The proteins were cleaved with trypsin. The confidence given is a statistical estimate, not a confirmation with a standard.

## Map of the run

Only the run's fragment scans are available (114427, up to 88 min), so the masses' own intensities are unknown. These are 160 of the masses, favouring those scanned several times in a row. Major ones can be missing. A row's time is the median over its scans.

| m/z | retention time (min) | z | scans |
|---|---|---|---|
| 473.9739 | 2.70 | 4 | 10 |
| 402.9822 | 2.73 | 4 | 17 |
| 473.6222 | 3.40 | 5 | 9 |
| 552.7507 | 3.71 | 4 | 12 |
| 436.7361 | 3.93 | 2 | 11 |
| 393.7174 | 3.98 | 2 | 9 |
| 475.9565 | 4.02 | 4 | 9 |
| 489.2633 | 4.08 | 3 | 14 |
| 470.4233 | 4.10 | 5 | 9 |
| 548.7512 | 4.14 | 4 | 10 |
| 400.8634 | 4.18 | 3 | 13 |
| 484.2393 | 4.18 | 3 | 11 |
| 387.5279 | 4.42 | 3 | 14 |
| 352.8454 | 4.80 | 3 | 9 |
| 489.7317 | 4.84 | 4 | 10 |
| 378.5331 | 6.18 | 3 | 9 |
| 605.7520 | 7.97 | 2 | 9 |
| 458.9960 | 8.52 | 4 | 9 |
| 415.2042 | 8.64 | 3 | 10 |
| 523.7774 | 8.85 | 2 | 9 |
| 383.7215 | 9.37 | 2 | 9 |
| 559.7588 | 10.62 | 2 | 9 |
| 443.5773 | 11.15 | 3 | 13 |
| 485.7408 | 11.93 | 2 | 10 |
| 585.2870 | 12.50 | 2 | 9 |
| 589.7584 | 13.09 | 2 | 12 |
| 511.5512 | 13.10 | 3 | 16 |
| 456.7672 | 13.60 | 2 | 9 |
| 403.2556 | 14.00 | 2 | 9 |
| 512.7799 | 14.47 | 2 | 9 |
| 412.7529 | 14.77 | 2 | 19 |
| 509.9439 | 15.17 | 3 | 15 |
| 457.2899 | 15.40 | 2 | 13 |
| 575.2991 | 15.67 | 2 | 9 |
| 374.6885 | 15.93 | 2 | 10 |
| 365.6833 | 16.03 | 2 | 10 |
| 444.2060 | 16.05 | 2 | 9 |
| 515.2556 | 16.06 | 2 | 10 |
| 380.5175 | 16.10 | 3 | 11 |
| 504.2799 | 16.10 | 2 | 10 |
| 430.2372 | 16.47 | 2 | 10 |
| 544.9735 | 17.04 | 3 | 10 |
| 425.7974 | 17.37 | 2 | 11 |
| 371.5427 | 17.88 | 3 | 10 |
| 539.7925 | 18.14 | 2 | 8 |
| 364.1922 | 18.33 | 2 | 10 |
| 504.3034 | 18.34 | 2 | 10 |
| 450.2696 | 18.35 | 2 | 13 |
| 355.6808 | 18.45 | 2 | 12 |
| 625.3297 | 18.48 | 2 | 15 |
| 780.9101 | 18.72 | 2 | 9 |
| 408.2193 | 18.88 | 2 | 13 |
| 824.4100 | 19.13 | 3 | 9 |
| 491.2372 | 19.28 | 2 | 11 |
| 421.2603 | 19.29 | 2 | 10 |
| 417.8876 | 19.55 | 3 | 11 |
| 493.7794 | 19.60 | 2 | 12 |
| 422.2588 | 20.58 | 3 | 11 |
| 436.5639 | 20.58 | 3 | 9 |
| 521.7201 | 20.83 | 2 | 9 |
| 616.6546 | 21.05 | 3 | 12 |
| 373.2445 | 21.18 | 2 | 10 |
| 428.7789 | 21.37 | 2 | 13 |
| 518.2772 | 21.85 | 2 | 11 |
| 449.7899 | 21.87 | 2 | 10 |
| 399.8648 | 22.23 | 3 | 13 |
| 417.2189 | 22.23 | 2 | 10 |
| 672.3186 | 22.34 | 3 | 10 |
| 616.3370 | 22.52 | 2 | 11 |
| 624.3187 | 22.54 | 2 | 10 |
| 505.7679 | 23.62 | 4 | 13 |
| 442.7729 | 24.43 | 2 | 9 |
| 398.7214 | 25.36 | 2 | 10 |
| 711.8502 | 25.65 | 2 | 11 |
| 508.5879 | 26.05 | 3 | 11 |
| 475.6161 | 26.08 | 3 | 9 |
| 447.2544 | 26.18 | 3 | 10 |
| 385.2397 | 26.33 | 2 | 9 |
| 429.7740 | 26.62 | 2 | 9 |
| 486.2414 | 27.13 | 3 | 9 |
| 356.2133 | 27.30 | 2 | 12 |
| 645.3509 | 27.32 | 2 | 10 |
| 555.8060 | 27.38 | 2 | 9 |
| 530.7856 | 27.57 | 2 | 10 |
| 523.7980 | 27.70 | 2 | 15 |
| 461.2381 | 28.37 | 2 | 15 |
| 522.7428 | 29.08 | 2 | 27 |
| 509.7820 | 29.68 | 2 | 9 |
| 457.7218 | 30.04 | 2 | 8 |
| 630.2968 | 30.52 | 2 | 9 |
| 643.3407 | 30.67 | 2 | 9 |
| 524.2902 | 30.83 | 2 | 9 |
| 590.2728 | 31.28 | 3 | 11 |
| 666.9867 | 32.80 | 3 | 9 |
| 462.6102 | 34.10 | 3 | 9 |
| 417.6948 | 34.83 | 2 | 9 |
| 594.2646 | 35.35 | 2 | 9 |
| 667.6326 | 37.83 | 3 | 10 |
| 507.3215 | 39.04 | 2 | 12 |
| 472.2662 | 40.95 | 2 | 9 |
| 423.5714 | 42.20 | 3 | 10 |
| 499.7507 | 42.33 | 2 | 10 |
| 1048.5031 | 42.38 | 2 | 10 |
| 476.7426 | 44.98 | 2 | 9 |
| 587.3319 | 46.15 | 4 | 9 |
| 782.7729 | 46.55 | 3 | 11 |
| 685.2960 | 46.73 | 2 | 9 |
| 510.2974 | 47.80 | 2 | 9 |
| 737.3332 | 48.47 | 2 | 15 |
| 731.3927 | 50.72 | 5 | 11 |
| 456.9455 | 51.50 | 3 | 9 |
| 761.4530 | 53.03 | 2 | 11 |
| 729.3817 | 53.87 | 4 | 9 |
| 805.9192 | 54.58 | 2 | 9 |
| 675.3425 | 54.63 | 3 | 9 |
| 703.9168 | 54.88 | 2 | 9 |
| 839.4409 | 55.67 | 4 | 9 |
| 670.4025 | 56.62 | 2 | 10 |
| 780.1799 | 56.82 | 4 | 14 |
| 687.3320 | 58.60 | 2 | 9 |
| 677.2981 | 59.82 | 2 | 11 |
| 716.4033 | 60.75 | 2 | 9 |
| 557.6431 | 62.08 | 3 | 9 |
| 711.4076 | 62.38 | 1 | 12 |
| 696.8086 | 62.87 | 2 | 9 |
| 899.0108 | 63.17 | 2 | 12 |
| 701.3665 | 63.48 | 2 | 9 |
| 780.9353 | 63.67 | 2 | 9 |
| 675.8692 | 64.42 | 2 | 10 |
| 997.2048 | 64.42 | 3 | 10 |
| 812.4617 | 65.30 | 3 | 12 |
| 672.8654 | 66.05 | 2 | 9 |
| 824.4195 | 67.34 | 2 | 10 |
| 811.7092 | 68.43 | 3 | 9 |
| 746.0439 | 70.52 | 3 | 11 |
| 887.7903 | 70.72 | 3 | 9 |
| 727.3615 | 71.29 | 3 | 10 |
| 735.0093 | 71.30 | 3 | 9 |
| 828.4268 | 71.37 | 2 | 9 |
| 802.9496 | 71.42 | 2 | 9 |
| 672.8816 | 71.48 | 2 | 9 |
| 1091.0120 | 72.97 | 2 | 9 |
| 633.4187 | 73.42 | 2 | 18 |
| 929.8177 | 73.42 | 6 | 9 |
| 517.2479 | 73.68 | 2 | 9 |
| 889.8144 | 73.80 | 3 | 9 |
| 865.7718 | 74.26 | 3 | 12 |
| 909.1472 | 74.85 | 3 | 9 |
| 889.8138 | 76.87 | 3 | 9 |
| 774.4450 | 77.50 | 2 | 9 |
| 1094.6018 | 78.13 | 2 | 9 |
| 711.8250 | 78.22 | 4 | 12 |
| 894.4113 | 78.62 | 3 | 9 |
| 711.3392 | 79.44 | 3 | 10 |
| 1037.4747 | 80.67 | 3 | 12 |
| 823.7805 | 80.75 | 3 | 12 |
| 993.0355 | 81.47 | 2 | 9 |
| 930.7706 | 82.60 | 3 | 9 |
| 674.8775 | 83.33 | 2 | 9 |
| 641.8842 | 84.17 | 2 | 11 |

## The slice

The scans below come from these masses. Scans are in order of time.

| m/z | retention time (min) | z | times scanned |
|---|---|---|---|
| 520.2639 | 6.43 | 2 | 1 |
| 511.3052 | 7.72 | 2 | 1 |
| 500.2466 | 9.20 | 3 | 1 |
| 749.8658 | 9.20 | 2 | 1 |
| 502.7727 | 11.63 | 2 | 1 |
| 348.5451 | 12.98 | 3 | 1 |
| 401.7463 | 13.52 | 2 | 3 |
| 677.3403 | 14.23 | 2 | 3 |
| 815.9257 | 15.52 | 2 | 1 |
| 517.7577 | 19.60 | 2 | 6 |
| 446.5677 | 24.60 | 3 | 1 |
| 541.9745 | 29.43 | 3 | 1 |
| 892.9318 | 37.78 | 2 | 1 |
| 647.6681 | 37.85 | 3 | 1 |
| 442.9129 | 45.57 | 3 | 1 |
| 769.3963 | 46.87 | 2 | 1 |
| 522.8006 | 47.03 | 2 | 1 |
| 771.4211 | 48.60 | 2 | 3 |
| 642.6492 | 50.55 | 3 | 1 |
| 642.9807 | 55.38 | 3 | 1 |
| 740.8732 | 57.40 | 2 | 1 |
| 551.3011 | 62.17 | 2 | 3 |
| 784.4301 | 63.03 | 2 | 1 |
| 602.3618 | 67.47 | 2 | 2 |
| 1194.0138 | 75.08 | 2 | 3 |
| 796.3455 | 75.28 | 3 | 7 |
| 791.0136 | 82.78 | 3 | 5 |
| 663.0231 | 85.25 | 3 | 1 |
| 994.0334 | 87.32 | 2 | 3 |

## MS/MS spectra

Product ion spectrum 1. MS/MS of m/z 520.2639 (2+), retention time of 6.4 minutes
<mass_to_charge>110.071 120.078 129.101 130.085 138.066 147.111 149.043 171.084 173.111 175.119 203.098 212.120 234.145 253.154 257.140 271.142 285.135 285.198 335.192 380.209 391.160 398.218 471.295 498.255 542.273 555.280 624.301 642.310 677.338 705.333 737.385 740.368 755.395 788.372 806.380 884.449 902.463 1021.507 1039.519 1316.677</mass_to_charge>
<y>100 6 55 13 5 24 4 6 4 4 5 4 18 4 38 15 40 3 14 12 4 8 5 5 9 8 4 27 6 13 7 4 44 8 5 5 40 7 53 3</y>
Top hit: HFISGYTSK (99%)
Matched peaks: 110.071 -> immonium H, 129.101 -> y1-18, 130.085 -> y1-17, 147.111 -> y1, 234.145 -> y2, 257.140 -> a2, 285.135 -> b2, 335.192 -> y3, 380.209 -> b3-18, 398.218 -> b3, 498.255 -> y4, 542.273 -> b5, 555.280 -> y5, 624.301 -> y6-18, 642.310 -> y6, 677.338 -> a6, 705.333 -> b6, 737.385 -> y7-18, 755.395 -> y7, 788.372 -> b7-18, 806.380 -> b7, 884.449 -> y8-18, 902.463 -> y8, 1039.519 -> p

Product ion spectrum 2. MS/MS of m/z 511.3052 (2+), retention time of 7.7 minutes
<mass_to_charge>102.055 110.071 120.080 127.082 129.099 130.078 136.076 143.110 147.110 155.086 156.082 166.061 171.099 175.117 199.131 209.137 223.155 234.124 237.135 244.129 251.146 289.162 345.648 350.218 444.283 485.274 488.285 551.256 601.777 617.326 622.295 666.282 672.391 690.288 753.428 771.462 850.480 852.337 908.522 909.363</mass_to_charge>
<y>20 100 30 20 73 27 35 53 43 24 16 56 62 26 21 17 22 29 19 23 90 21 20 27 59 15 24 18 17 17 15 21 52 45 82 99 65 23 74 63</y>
Top hit: IHVVEPTVK (99%)
Matched peaks: 102.055 -> immonium E, 110.071 -> immonium H, 223.155 -> a2, 251.146 -> b2, 350.218 -> b3, 444.283 -> y4, 672.391 -> y6, 771.462 -> y7, 908.522 -> y8

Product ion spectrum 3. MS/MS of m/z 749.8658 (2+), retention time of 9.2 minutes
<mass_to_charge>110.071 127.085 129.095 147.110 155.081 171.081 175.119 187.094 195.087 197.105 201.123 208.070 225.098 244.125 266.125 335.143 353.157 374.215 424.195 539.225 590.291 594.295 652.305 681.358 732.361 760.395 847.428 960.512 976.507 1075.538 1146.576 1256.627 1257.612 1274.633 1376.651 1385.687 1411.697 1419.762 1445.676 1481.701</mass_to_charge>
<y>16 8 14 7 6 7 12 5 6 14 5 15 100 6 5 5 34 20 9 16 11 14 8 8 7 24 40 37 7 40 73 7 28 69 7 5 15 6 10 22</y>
Top hit: SHQADLSGITDQAR (99%)
Matched peaks: 110.071 -> immonium H, 175.119 -> y1, 197.105 -> a2, 201.123 -> int. LS, 225.098 -> b2, 266.125 -> int. HQ, 335.143 -> b3-18, 353.157 -> b3, 374.215 -> y3, 424.195 -> b4, 539.225 -> b5, 590.291 -> y5, 652.305 -> b6, 760.395 -> y7, 847.428 -> y8, 960.512 -> y9, 1075.538 -> y10, 1146.576 -> y11, 1256.627 -> y12-18, 1257.612 -> y12-17, 1274.633 -> y12, 1411.697 -> y13

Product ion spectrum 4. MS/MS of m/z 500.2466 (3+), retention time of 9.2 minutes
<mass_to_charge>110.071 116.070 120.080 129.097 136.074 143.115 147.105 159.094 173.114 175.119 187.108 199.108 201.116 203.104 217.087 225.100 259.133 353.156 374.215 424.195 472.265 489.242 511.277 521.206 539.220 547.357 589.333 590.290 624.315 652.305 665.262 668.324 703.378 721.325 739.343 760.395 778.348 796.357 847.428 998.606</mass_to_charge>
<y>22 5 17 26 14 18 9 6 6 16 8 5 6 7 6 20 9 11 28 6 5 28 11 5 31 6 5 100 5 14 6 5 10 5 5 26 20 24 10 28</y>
Same neutral mass as scan 3, in a different charge state and at about the same time. Recurring here: that scan's b4, b5, b6, y1, y3, y5, y7 and y8.
Top hit: SHQADLSGITDQAR (99%)
Matched peaks: 110.071 -> immonium H, 175.119 -> y1, 225.100 -> b2, 353.156 -> b3, 374.215 -> y3, 424.195 -> b4, 489.242 -> y4, 521.206 -> b5-18, 539.220 -> b5, 590.290 -> y5, 624.315 -> a6, 652.305 -> b6, 703.378 -> y6, 721.325 -> b7-18, 739.343 -> b7, 760.395 -> y7, 778.348 -> b8-18, 796.357 -> b8, 847.428 -> y8

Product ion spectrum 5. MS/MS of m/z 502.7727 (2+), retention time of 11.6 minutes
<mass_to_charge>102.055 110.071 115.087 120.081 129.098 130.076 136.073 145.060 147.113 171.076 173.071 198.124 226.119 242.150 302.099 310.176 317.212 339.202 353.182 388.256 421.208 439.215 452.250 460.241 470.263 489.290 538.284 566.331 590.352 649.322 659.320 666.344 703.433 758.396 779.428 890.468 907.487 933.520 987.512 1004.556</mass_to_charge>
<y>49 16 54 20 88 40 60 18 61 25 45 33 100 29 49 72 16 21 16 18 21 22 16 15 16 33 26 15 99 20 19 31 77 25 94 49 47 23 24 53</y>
Top hit: PQIQVEYK (99%)
Matched peaks: 102.055 -> immonium E, 136.073 -> immonium Y, 147.113 -> y1, 198.124 -> a2, 226.119 -> b2, 242.150 -> int. QI, 310.176 -> y2, 339.202 -> b3, 421.208 -> y3-18, 439.215 -> y3, 470.263 -> int. IQVE, 538.284 -> y4, 566.331 -> b5, 649.322 -> y5-17, 666.344 -> y5, 779.428 -> y6, 890.468 -> y7-17, 907.487 -> y7

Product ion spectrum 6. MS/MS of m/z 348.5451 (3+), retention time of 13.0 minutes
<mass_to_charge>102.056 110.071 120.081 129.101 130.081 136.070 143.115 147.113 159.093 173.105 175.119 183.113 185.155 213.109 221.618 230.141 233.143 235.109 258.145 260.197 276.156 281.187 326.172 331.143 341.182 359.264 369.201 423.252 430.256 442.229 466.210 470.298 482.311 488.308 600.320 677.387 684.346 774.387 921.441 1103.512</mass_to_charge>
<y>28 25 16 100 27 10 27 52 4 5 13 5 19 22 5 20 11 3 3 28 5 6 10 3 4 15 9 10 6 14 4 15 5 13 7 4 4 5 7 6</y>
Top hit: TKPDLEVLK isolated at M+1 (99%)
Matched peaks: 102.056 -> immonium E, 129.101 -> y1-18, 147.113 -> y1, 221.618 -> b4(2+), 260.197 -> y2, 326.172 -> int. PDL, 341.182 -> int. KPD, 359.264 -> y3, 442.229 -> b4, 470.298 -> y4-18, 488.308 -> y4

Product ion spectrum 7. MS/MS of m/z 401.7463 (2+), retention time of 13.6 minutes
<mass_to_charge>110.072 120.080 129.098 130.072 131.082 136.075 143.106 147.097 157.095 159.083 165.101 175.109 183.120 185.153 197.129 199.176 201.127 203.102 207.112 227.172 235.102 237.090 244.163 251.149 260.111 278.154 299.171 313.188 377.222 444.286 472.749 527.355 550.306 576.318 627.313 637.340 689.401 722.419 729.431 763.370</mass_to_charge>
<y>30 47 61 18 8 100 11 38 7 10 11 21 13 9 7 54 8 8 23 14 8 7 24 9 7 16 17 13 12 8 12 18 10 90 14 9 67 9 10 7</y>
Top hit: ILAQVMK (95%)
Matched peaks: 278.154 -> y2, 299.171 -> int. AQV, 313.188 -> int. LAQ, 377.222 -> y3, 576.318 -> y5, 689.401 -> y6

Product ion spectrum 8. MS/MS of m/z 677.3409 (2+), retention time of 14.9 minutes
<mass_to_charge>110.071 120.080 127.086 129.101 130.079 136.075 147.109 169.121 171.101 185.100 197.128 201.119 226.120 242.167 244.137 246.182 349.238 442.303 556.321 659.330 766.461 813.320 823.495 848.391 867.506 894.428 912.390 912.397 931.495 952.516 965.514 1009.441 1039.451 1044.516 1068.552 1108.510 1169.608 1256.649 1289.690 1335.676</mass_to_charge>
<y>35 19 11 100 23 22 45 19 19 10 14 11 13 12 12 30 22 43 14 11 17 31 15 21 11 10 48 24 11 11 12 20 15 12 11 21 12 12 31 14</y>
Top hit: PSTHNM(ox)EVPVVK (99%)
Matched peaks: 110.071 -> immonium H, 246.182 -> y2, 442.303 -> y4, 813.320 -> b7, 848.391 -> b8-64, 912.390 -> b8, 931.495 -> y8, 1009.441 -> b9, 1044.516 -> b10-64, 1068.552 -> y9, 1108.510 -> b10, 1169.608 -> y10

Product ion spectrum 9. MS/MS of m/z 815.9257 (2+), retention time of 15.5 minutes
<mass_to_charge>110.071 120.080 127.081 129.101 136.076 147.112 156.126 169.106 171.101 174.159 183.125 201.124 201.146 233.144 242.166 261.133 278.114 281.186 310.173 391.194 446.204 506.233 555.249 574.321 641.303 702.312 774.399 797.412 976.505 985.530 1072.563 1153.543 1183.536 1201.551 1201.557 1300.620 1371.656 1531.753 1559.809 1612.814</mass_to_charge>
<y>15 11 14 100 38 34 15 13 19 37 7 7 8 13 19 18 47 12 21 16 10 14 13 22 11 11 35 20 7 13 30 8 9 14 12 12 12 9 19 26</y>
Top hit: APYNISHTTSEVALK (99%)
Matched peaks: 110.071 -> immonium H, 129.101 -> y1-18, 136.076 -> immonium Y, 147.112 -> y1, 446.204 -> b4, 985.530 -> y9, 1072.563 -> y10, 1183.536 -> b11-18, 1201.551 -> b11, 1300.620 -> b12, 1371.656 -> b13, 1559.809 -> y14

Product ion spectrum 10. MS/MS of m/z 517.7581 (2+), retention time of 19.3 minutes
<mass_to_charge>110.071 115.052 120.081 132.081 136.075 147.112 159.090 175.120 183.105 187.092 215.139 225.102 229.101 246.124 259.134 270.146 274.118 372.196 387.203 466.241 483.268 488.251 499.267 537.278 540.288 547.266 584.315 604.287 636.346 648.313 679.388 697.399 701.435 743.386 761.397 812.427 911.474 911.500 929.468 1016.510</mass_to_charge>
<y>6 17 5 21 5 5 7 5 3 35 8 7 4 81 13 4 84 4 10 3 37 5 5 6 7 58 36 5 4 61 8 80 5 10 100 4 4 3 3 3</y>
Top hit: SWLTPM(ox)GAR (99%)
Matched peaks: 159.090 -> immonium W, 175.120 -> y1, 215.139 -> int. LT, 246.124 -> a2, 274.118 -> b2, 372.196 -> y7-18(2+), 387.203 -> b3, 483.268 -> y5-64, 488.251 -> b4, 547.266 -> y5, 584.315 -> y6-64, 648.313 -> y6, 697.399 -> y7-64, 743.386 -> y7-18, 761.397 -> y7, 929.468 -> y8-18
Likely also present: SHVNVVVIGHVDSGK, 3+, precursor 516.28. Ions: 147.112 -> y1, 537.278 -> b5, 636.346 -> b6, 812.427 -> y8, 911.500 -> y9

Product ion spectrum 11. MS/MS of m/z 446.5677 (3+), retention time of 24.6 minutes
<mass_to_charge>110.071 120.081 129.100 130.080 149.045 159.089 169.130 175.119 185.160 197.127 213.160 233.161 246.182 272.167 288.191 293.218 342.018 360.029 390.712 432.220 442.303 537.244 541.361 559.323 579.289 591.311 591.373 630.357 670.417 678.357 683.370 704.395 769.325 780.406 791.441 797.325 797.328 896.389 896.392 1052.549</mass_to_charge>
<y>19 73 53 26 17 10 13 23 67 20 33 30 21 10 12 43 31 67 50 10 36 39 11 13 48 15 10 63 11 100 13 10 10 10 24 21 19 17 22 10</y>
Against scan 8, this peptide measures about 15.99 Da lighter. Shared peaks include scan 8's y2 and y4. Moved by the same mass: scan 8's b7 to 797.325, b8 to 896.392, y9 to 1052.549.
Top hit: PSTHNMEVPVVK (99%)
Matched peaks: 110.071 -> immonium H, 246.182 -> y2, 442.303 -> y4, 537.244 -> b5, 670.417 -> y6, 797.325 -> b7, 896.392 -> b8, 1052.549 -> y9

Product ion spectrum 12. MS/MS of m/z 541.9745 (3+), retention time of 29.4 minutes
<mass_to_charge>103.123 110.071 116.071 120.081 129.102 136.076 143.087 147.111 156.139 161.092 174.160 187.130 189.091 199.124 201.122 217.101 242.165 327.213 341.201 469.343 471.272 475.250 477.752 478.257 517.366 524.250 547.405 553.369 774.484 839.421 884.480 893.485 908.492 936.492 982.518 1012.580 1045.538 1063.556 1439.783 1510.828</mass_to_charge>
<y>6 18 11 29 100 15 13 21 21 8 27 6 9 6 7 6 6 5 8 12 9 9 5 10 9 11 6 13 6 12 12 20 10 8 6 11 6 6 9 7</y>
Top hit: LASEIAHQSVASLGLK (90%)
Matched peaks: 110.071 -> immonium H, 129.102 -> y1-18, 147.111 -> y1, 774.484 -> y8, 1439.783 -> y14, 1510.828 -> y15

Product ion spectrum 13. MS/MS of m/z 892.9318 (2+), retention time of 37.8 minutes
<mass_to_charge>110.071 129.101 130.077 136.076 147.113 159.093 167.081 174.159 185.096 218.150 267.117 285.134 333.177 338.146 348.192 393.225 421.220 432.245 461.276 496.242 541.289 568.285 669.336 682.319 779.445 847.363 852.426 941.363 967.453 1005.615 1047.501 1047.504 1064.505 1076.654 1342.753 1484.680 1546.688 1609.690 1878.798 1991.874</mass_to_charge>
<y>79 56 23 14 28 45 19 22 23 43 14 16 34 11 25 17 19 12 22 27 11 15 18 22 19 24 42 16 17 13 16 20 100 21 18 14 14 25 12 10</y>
Top hit: unassigned

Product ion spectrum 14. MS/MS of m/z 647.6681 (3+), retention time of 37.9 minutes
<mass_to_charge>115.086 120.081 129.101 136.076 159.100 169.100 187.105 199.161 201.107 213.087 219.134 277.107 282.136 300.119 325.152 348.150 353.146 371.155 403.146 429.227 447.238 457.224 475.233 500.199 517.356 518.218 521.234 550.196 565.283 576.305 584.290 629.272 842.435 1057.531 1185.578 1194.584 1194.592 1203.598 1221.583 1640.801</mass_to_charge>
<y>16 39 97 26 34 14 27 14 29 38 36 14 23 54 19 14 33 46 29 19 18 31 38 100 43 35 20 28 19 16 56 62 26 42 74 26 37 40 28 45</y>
Top hit: VSIFEAVHGSAPDIAGQNK isolated at M+1 (90%)
Matched peaks: 120.081 -> immonium F, 129.101 -> y1-18, 169.100 -> b2-18, 187.105 -> b2, 576.305 -> b5, 842.435 -> y8, 1057.531 -> y11, 1194.584 -> y12, 1640.801 -> y16

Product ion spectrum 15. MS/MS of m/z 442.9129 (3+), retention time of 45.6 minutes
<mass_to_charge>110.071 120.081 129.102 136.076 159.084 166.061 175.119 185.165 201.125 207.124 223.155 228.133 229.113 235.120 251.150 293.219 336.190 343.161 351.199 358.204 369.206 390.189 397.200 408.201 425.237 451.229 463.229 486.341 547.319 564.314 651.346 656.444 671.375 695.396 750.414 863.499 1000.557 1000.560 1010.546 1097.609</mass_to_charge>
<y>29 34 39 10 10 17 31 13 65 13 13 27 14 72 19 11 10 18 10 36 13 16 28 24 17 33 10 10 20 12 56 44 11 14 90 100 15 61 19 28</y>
Top hit: IDPHLVSIFER isolated at M+1 (99%)
Matched peaks: 110.071 -> immonium H, 120.081 -> immonium F, 175.119 -> y1, 201.125 -> a2, 207.124 -> int. PH-28, 223.155 -> int. HL-28, 235.120 -> int. PH, 251.150 -> int. HL, 451.229 -> y3, 463.229 -> b4, 564.314 -> y4, 651.346 -> y5, 750.414 -> y6, 863.499 -> y7, 1000.557 -> y8, 1097.609 -> y9

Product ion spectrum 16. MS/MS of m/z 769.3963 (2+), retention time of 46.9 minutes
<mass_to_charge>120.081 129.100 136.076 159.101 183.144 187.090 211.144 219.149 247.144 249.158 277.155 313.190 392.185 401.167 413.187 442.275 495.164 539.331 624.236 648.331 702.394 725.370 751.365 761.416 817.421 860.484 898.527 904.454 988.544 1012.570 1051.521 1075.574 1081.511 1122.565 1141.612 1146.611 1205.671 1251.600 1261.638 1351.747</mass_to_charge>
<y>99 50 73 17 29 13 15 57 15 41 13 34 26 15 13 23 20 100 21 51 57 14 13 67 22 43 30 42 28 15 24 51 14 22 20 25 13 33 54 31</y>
Top hit: YLDASQVLGEVSTR (99%)
Matched peaks: 136.076 -> immonium Y, 249.158 -> a2, 277.155 -> b2, 392.185 -> b3, 648.331 -> y6, 761.416 -> y7, 860.484 -> y8, 988.544 -> y9, 1075.574 -> y10, 1146.611 -> y11, 1261.638 -> y12

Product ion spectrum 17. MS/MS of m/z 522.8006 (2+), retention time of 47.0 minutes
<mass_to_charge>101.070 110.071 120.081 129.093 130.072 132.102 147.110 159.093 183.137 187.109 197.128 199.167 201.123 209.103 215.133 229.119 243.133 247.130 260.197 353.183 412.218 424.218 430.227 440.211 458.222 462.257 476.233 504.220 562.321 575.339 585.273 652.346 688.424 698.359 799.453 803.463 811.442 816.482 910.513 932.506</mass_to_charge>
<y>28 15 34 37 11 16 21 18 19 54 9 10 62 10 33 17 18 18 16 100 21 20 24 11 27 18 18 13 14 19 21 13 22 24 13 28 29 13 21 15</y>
Top hit: DLQIISDLK (99%)
Matched peaks: 101.070 -> immonium Q, 147.110 -> y1, 201.123 -> a2, 229.119 -> b2, 260.197 -> y2, 462.257 -> y4, 575.339 -> y5, 688.424 -> y6, 799.453 -> y7-17, 816.482 -> y7

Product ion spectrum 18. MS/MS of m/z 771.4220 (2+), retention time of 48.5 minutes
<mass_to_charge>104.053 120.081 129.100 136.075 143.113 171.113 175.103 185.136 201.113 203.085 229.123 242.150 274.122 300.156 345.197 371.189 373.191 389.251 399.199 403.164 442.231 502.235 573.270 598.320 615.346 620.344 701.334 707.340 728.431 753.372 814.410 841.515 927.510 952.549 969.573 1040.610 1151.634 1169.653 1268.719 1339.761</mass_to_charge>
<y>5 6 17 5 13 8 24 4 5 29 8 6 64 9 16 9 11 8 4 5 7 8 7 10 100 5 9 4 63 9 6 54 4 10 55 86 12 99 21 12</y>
Top hit: MAAVEAQLLPETLR (99%)
Matched peaks: 104.053 -> immonium M, 171.113 -> int. AV, 203.085 -> b2, 242.150 -> int. QL, 274.122 -> b3, 300.156 -> int. AVE, 345.197 -> a4, 373.191 -> b4, 389.251 -> y3, 442.231 -> int. EAQL, 502.235 -> b5, 573.270 -> b6, 598.320 -> y5-17, 615.346 -> y5, 701.334 -> b7, 728.431 -> y6, 814.410 -> b8, 841.515 -> y7, 952.549 -> y8-17, 969.573 -> y8, 1040.610 -> y9, 1151.634 -> y10-18, 1169.653 -> y10, 1268.719 -> y11, 1339.761 -> y12

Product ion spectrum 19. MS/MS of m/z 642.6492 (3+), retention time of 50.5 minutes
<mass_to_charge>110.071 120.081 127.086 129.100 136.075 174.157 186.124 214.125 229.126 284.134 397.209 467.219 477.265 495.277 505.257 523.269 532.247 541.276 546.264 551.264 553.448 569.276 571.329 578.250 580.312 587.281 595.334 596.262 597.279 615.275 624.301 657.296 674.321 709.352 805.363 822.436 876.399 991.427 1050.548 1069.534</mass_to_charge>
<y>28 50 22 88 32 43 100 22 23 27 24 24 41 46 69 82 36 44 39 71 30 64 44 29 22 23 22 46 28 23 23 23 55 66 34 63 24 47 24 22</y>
Top hit: SEHILEIIDAMQQENR (99%)
Matched peaks: 110.071 -> immonium H, 546.264 -> y4, 580.312 -> b5, 657.296 -> y5-17, 674.321 -> y5, 709.352 -> b6, 805.363 -> y6, 822.436 -> b7, 876.399 -> y7, 991.427 -> y8, 1050.548 -> b9

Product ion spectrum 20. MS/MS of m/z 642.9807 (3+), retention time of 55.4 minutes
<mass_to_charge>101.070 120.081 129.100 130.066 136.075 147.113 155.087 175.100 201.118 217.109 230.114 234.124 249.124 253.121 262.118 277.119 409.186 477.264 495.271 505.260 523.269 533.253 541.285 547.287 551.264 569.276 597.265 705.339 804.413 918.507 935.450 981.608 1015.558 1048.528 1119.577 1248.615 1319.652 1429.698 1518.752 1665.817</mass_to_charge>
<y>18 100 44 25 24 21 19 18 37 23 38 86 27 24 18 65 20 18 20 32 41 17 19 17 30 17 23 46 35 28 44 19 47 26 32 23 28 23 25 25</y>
Top hit: NFFAQAEALMVGKDEEK (99%)
Matched peaks: 101.070 -> immonium Q, 120.081 -> immonium F, 130.066 -> y2-17(2+), 147.113 -> y1, 234.124 -> a2, 262.118 -> b2, 409.186 -> b3, 705.339 -> y6, 804.413 -> y7, 935.450 -> y8, 1048.528 -> y9, 1119.577 -> y10, 1248.615 -> y11, 1319.652 -> y12, 1429.698 -> y13-18, 1518.752 -> y14, 1665.817 -> y15

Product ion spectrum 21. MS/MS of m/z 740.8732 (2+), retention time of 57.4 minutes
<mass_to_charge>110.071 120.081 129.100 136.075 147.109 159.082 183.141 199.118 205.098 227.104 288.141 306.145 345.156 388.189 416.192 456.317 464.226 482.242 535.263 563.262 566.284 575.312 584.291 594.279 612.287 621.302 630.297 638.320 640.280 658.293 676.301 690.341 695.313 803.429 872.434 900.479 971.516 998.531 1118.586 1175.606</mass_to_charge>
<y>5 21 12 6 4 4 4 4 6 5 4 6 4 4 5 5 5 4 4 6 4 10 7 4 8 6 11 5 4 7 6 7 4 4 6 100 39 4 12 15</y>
Top hit: FGTGFAPLDEALSR (99%)
Matched peaks: 120.081 -> immonium F, 205.098 -> b2, 306.145 -> b3, 345.156 -> b4-18, 563.262 -> b6-18, 575.312 -> y5, 690.341 -> y6, 803.429 -> y7, 900.479 -> y8, 971.516 -> y9, 1118.586 -> y10, 1175.606 -> y11

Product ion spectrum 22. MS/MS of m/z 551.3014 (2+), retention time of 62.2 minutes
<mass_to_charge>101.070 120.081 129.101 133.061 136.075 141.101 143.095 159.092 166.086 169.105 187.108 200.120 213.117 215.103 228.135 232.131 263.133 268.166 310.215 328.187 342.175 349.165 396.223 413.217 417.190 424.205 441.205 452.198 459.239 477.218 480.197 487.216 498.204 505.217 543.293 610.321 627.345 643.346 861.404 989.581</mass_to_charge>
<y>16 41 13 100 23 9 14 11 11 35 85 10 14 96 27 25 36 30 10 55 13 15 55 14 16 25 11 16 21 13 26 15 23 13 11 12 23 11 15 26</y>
Top hit: DVLFPAVQVN (99%)
Matched peaks: 101.070 -> immonium Q, 120.081 -> immonium F, 133.061 -> y1, 187.108 -> a2, 215.103 -> b2, 228.135 -> int. VQ, 232.131 -> y2, 268.166 -> int. PAV, 328.187 -> b3, 342.175 -> y3-18, 396.223 -> int. PAVQ, 610.321 -> y6-17, 627.345 -> y6, 643.346 -> b6

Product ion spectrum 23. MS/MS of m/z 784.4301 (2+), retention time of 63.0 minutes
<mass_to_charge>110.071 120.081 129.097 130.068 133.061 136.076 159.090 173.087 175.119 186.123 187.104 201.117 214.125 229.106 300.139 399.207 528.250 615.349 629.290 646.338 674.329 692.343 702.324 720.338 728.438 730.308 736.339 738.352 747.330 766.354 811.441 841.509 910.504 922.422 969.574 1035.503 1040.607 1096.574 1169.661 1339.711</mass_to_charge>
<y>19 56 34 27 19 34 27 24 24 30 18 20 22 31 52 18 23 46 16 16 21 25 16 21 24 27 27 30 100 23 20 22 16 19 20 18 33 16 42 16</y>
Compared with scan 18, this peptide measures about 26.02 Da heavier. The peaks in common include scan 18's y5, y6, y7, y8, y9 and y10. Moved by the same mass: that scan's b3 to 300.139, b4 to 399.207, b5 to 528.250.
Top hit: (+26)-MAAVEAQLLPETLR (85%); else anything else (15%)
Matched peaks: 130.068 -> a1, 175.119 -> y1, 300.139 -> b3, 399.207 -> b4, 528.250 -> b5, 615.349 -> y5, 728.438 -> y6, 841.509 -> y7, 969.574 -> y8, 1040.607 -> y9, 1169.661 -> y10

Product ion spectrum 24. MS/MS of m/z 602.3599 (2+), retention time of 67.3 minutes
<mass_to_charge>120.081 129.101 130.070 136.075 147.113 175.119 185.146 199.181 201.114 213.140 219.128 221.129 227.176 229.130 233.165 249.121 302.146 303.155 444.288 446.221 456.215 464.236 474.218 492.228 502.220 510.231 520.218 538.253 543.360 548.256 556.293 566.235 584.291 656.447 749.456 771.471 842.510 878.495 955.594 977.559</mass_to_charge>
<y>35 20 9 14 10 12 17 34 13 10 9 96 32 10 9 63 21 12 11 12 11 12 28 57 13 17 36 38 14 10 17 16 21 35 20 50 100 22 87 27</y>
Top hit: TFIADLVVGLR (99%)
Matched peaks: 120.081 -> immonium F, 175.119 -> y1, 221.129 -> a2, 249.121 -> b2, 444.288 -> y4, 543.360 -> y5, 656.447 -> y6, 771.471 -> y7, 842.510 -> y8, 955.594 -> y9

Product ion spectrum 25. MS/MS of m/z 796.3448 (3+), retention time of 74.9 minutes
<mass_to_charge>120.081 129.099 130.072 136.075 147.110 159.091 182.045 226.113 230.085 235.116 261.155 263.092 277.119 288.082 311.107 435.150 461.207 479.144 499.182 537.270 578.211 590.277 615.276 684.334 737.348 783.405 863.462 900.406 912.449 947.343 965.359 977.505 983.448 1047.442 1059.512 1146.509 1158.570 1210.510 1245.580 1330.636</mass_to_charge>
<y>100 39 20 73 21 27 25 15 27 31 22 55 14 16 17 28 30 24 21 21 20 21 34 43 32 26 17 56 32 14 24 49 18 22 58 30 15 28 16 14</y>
Top hit: DM(ox)TDVWSGGIVYM(ox)YFEEANK (90%)
Matched peaks: 120.081 -> immonium F, 136.075 -> immonium Y, 159.091 -> immonium W, 261.155 -> y2, 479.144 -> b4, 578.211 -> b5, 590.277 -> y5, 737.348 -> y6, 900.406 -> y7, 965.359 -> b9, 983.448 -> y8-64, 1047.442 -> y8, 1146.509 -> y9-64, 1210.510 -> y9, 1245.580 -> y10-64

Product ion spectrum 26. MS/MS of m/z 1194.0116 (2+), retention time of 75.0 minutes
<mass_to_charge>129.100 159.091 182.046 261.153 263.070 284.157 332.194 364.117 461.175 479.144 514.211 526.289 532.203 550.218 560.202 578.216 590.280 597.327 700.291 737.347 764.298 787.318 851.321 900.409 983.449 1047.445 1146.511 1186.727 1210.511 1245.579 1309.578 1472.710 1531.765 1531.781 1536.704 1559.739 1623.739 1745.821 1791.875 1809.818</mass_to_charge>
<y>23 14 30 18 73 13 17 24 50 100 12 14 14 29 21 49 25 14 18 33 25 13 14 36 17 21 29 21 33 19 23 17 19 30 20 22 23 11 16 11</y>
The same neutral mass as scan 25, in a different charge state and at about the same time. Recurring here: that scan's b4, b5, y2, y5, y6, y7, y8 and y9.
Top hit: DM(ox)TDVWSGGIVYM(ox)YFEEANK (99%)
Matched peaks: 159.091 -> immonium W, 261.153 -> y2, 263.070 -> b2, 332.194 -> y3, 364.117 -> b3, 479.144 -> b4, 514.211 -> b5-64, 550.218 -> a5, 560.202 -> b5-18, 578.216 -> b5, 590.280 -> y5, 700.291 -> b6-64, 737.347 -> y6, 764.298 -> b6, 851.321 -> b7, 900.409 -> y7, 983.449 -> y8-64, 1047.445 -> y8, 1146.511 -> y9-64, 1210.511 -> y9, 1245.579 -> y10-64, 1309.578 -> y10, 1472.710 -> y13-64, 1536.704 -> y13, 1559.739 -> y14-64, 1623.739 -> y14, 1745.821 -> y15-64, 1809.818 -> y15

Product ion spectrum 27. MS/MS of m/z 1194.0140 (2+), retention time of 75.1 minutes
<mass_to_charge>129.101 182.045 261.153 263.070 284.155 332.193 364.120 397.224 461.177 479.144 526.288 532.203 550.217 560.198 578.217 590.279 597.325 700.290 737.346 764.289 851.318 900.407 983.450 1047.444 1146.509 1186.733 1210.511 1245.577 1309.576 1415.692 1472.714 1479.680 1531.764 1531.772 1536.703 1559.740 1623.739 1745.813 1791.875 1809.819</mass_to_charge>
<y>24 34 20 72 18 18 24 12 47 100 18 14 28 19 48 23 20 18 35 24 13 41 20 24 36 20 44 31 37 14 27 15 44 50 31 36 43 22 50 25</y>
Same neutral mass as scan 25, at another charge and at about the same time. Recurring here: that scan's b4, b5, y2, y5, y6, y7, y8 and y9.
Top hit: DM(ox)TDVWSGGIVYM(ox)YFEEANK (99%)
Matched peaks: 129.101 -> y1-18, 261.153 -> y2, 263.070 -> b2, 332.193 -> y3, 364.120 -> b3, 479.144 -> b4, 550.217 -> a5, 560.198 -> b5-18, 578.217 -> b5, 590.279 -> y5, 700.290 -> b6-64, 737.346 -> y6, 764.289 -> b6, 851.318 -> b7, 900.407 -> y7, 983.450 -> y8-64, 1047.444 -> y8, 1146.509 -> y9-64, 1210.511 -> y9, 1245.577 -> y10-64, 1309.576 -> y10, 1415.692 -> y12-64, 1472.714 -> y13-64, 1479.680 -> y12, 1536.703 -> y13, 1559.740 -> y14-64, 1623.739 -> y14, 1745.813 -> y15-64, 1809.819 -> y15

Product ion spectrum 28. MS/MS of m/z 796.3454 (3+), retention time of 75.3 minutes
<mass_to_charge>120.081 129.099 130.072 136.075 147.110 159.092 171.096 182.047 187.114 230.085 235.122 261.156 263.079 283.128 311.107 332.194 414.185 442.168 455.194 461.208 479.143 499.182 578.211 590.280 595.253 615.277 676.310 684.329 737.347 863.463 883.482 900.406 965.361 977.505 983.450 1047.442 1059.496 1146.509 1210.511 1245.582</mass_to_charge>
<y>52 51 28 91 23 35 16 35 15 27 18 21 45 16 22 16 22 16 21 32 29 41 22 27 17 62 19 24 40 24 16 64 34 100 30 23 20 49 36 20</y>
The same neutral mass as scan 27, at another charge and at about the same time. The peaks in common include scan 27's b5, y2, y3, y5, y6, y7, y8 and y9.
Top hit: DM(ox)TDVWSGGIVYM(ox)YFEEANK (99%)
Matched peaks: 120.081 -> immonium F, 136.075 -> immonium Y, 147.110 -> y1, 159.092 -> immonium W, 261.156 -> y2, 332.194 -> y3, 479.143 -> b4, 578.211 -> b5, 590.280 -> y5, 737.347 -> y6, 900.406 -> y7, 965.361 -> b9, 983.450 -> y8-64, 1047.442 -> y8, 1146.509 -> y9-64, 1210.511 -> y9, 1245.582 -> y10-64

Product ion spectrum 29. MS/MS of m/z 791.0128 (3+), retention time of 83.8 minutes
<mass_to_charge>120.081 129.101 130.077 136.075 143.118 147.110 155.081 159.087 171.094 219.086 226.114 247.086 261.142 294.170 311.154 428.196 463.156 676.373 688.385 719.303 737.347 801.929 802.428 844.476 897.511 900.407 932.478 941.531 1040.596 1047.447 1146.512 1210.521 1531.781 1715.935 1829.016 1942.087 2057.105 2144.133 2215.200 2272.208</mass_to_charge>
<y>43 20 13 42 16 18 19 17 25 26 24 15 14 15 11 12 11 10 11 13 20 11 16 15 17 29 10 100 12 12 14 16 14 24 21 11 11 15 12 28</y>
Against scan 26, this peptide measures about 15.99 Da lighter. The peaks in common include that scan's y6, y7, y8 and y9. Shifted by that mass: scan 26's b4 to 463.156.
Top hit: DMTDVWSGGIVYM(ox)YFEEANK (90%)
Matched peaks: 120.081 -> immonium F, 136.075 -> immonium Y, 147.110 -> y1, 463.156 -> b4, 737.347 -> y6, 900.407 -> y7, 1047.447 -> y8, 1146.512 -> y9-64, 1210.521 -> y9

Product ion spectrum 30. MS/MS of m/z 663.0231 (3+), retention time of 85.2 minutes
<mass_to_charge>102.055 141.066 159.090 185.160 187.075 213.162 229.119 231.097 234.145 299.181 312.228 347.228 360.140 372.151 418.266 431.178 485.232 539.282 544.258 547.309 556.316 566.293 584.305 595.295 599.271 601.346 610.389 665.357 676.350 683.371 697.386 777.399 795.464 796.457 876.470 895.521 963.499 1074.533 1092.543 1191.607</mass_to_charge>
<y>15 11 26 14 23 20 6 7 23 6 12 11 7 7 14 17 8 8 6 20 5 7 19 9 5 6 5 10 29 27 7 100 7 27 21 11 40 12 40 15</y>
Top hit: GEGQLVVLVESVTEEAISK (99%)
Matched peaks: 102.055 -> immonium E, 213.162 -> int. LV, 229.119 -> int. VE, 231.097 -> int. TE, 234.145 -> y2, 312.228 -> int. LVV, 347.228 -> y3, 360.140 -> int. TEE, 372.151 -> b4, 418.266 -> y4, 431.178 -> int. TEEA, 485.232 -> b5, 547.309 -> y5, 566.293 -> b6-18, 584.305 -> b6, 665.357 -> b7-18, 676.350 -> y6, 683.371 -> b7, 777.399 -> y7, 796.457 -> b8, 876.470 -> y8, 895.521 -> b9, 963.499 -> y9, 1074.533 -> y10-18, 1092.543 -> y10, 1191.607 -> y11

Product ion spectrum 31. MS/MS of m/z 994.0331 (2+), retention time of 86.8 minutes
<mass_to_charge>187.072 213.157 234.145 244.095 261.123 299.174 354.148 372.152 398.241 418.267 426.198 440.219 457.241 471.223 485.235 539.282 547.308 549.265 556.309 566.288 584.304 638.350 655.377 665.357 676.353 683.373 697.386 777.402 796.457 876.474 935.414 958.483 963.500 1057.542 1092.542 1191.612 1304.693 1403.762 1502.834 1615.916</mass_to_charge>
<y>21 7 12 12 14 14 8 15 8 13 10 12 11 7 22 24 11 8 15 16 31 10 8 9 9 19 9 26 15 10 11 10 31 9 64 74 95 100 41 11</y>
The same neutral mass as scan 30, in a different charge state, but 2 min later. Shared peaks include scan 30's y4, y5, y6, y7, y8, y9, y10 and y11.
Top hit: GEGQLVVLVESVTEEAISK (99%)
Matched peaks: 187.072 -> b2, 234.145 -> y2, 244.095 -> b3, 299.174 -> int. GQL, 372.152 -> b4, 398.241 -> int. GQLV, 418.267 -> y4, 457.241 -> a5, 485.235 -> b5, 547.308 -> y5, 556.309 -> a6, 584.304 -> b6, 655.377 -> a7, 665.357 -> b7-18, 676.353 -> y6, 683.373 -> b7, 777.402 -> y7, 796.457 -> b8, 876.474 -> y8, 963.500 -> y9, 1092.542 -> y10, 1191.612 -> y11, 1304.693 -> y12, 1403.762 -> y13, 1502.834 -> y14, 1615.916 -> y15

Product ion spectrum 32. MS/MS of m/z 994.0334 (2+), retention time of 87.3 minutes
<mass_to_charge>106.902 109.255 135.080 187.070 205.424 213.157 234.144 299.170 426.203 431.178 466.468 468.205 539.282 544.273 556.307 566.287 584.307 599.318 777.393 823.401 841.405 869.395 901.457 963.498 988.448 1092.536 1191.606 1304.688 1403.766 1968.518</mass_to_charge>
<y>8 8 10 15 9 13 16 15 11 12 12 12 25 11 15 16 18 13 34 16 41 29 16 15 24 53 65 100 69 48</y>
The same precursor as scan 31. Shared peaks include scan 31's b6, y2, y7, y9, y10, y11, y12 and y13.
Top hit: GEGQLVVLVESVTEEAISK (90%)
Matched peaks: 187.070 -> b2, 213.157 -> int. LV, 234.144 -> y2, 299.170 -> int. GQL, 431.178 -> int. TEEA, 468.205 -> b5-17, 556.307 -> a6, 566.287 -> b6-18, 584.307 -> b6, 777.393 -> y7, 963.498 -> y9, 1092.536 -> y10, 1191.606 -> y11, 1304.688 -> y12, 1403.766 -> y13

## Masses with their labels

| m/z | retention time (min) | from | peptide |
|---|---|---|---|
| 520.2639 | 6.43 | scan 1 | HFISGYTSK |
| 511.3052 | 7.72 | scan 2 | IHVVEPTVK |
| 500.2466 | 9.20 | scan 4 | SHQADLSGITDQAR |
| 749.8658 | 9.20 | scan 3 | SHQADLSGITDQAR |
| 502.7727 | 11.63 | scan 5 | PQIQVEYK |
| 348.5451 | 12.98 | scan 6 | TKPDLEVLK isolated at M+1 |
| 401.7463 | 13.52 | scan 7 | ILAQVMK |
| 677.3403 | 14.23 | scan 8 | PSTHNM(ox)EVPVVK |
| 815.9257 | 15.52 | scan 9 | APYNISHTTSEVALK |
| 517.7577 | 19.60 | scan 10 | SWLTPM(ox)GAR |
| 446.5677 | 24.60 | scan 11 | PSTHNMEVPVVK |
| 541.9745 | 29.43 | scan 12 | LASEIAHQSVASLGLK |
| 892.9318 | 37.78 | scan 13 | no label |
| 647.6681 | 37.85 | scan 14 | VSIFEAVHGSAPDIAGQNK isolated at M+1 |
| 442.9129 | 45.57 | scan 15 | IDPHLVSIFER isolated at M+1 |
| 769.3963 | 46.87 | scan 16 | YLDASQVLGEVSTR |
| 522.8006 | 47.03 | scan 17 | DLQIISDLK |
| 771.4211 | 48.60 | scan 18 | MAAVEAQLLPETLR |
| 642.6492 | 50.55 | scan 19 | SEHILEIIDAMQQENR |
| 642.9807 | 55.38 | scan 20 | NFFAQAEALMVGKDEEK |
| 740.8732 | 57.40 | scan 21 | FGTGFAPLDEALSR |
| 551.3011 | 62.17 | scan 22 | DVLFPAVQVN |
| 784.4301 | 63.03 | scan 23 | (+26)-MAAVEAQLLPETLR |
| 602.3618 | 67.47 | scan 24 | TFIADLVVGLR |
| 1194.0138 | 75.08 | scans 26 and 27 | DM(ox)TDVWSGGIVYM(ox)YFEEANK |
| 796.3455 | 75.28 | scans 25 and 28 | DM(ox)TDVWSGGIVYM(ox)YFEEANK |
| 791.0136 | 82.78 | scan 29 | DMTDVWSGGIVYM(ox)YFEEANK |
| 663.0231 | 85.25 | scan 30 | GEGQLVVLVESVTEEAISK |
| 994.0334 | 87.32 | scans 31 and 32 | GEGQLVVLVESVTEEAISK |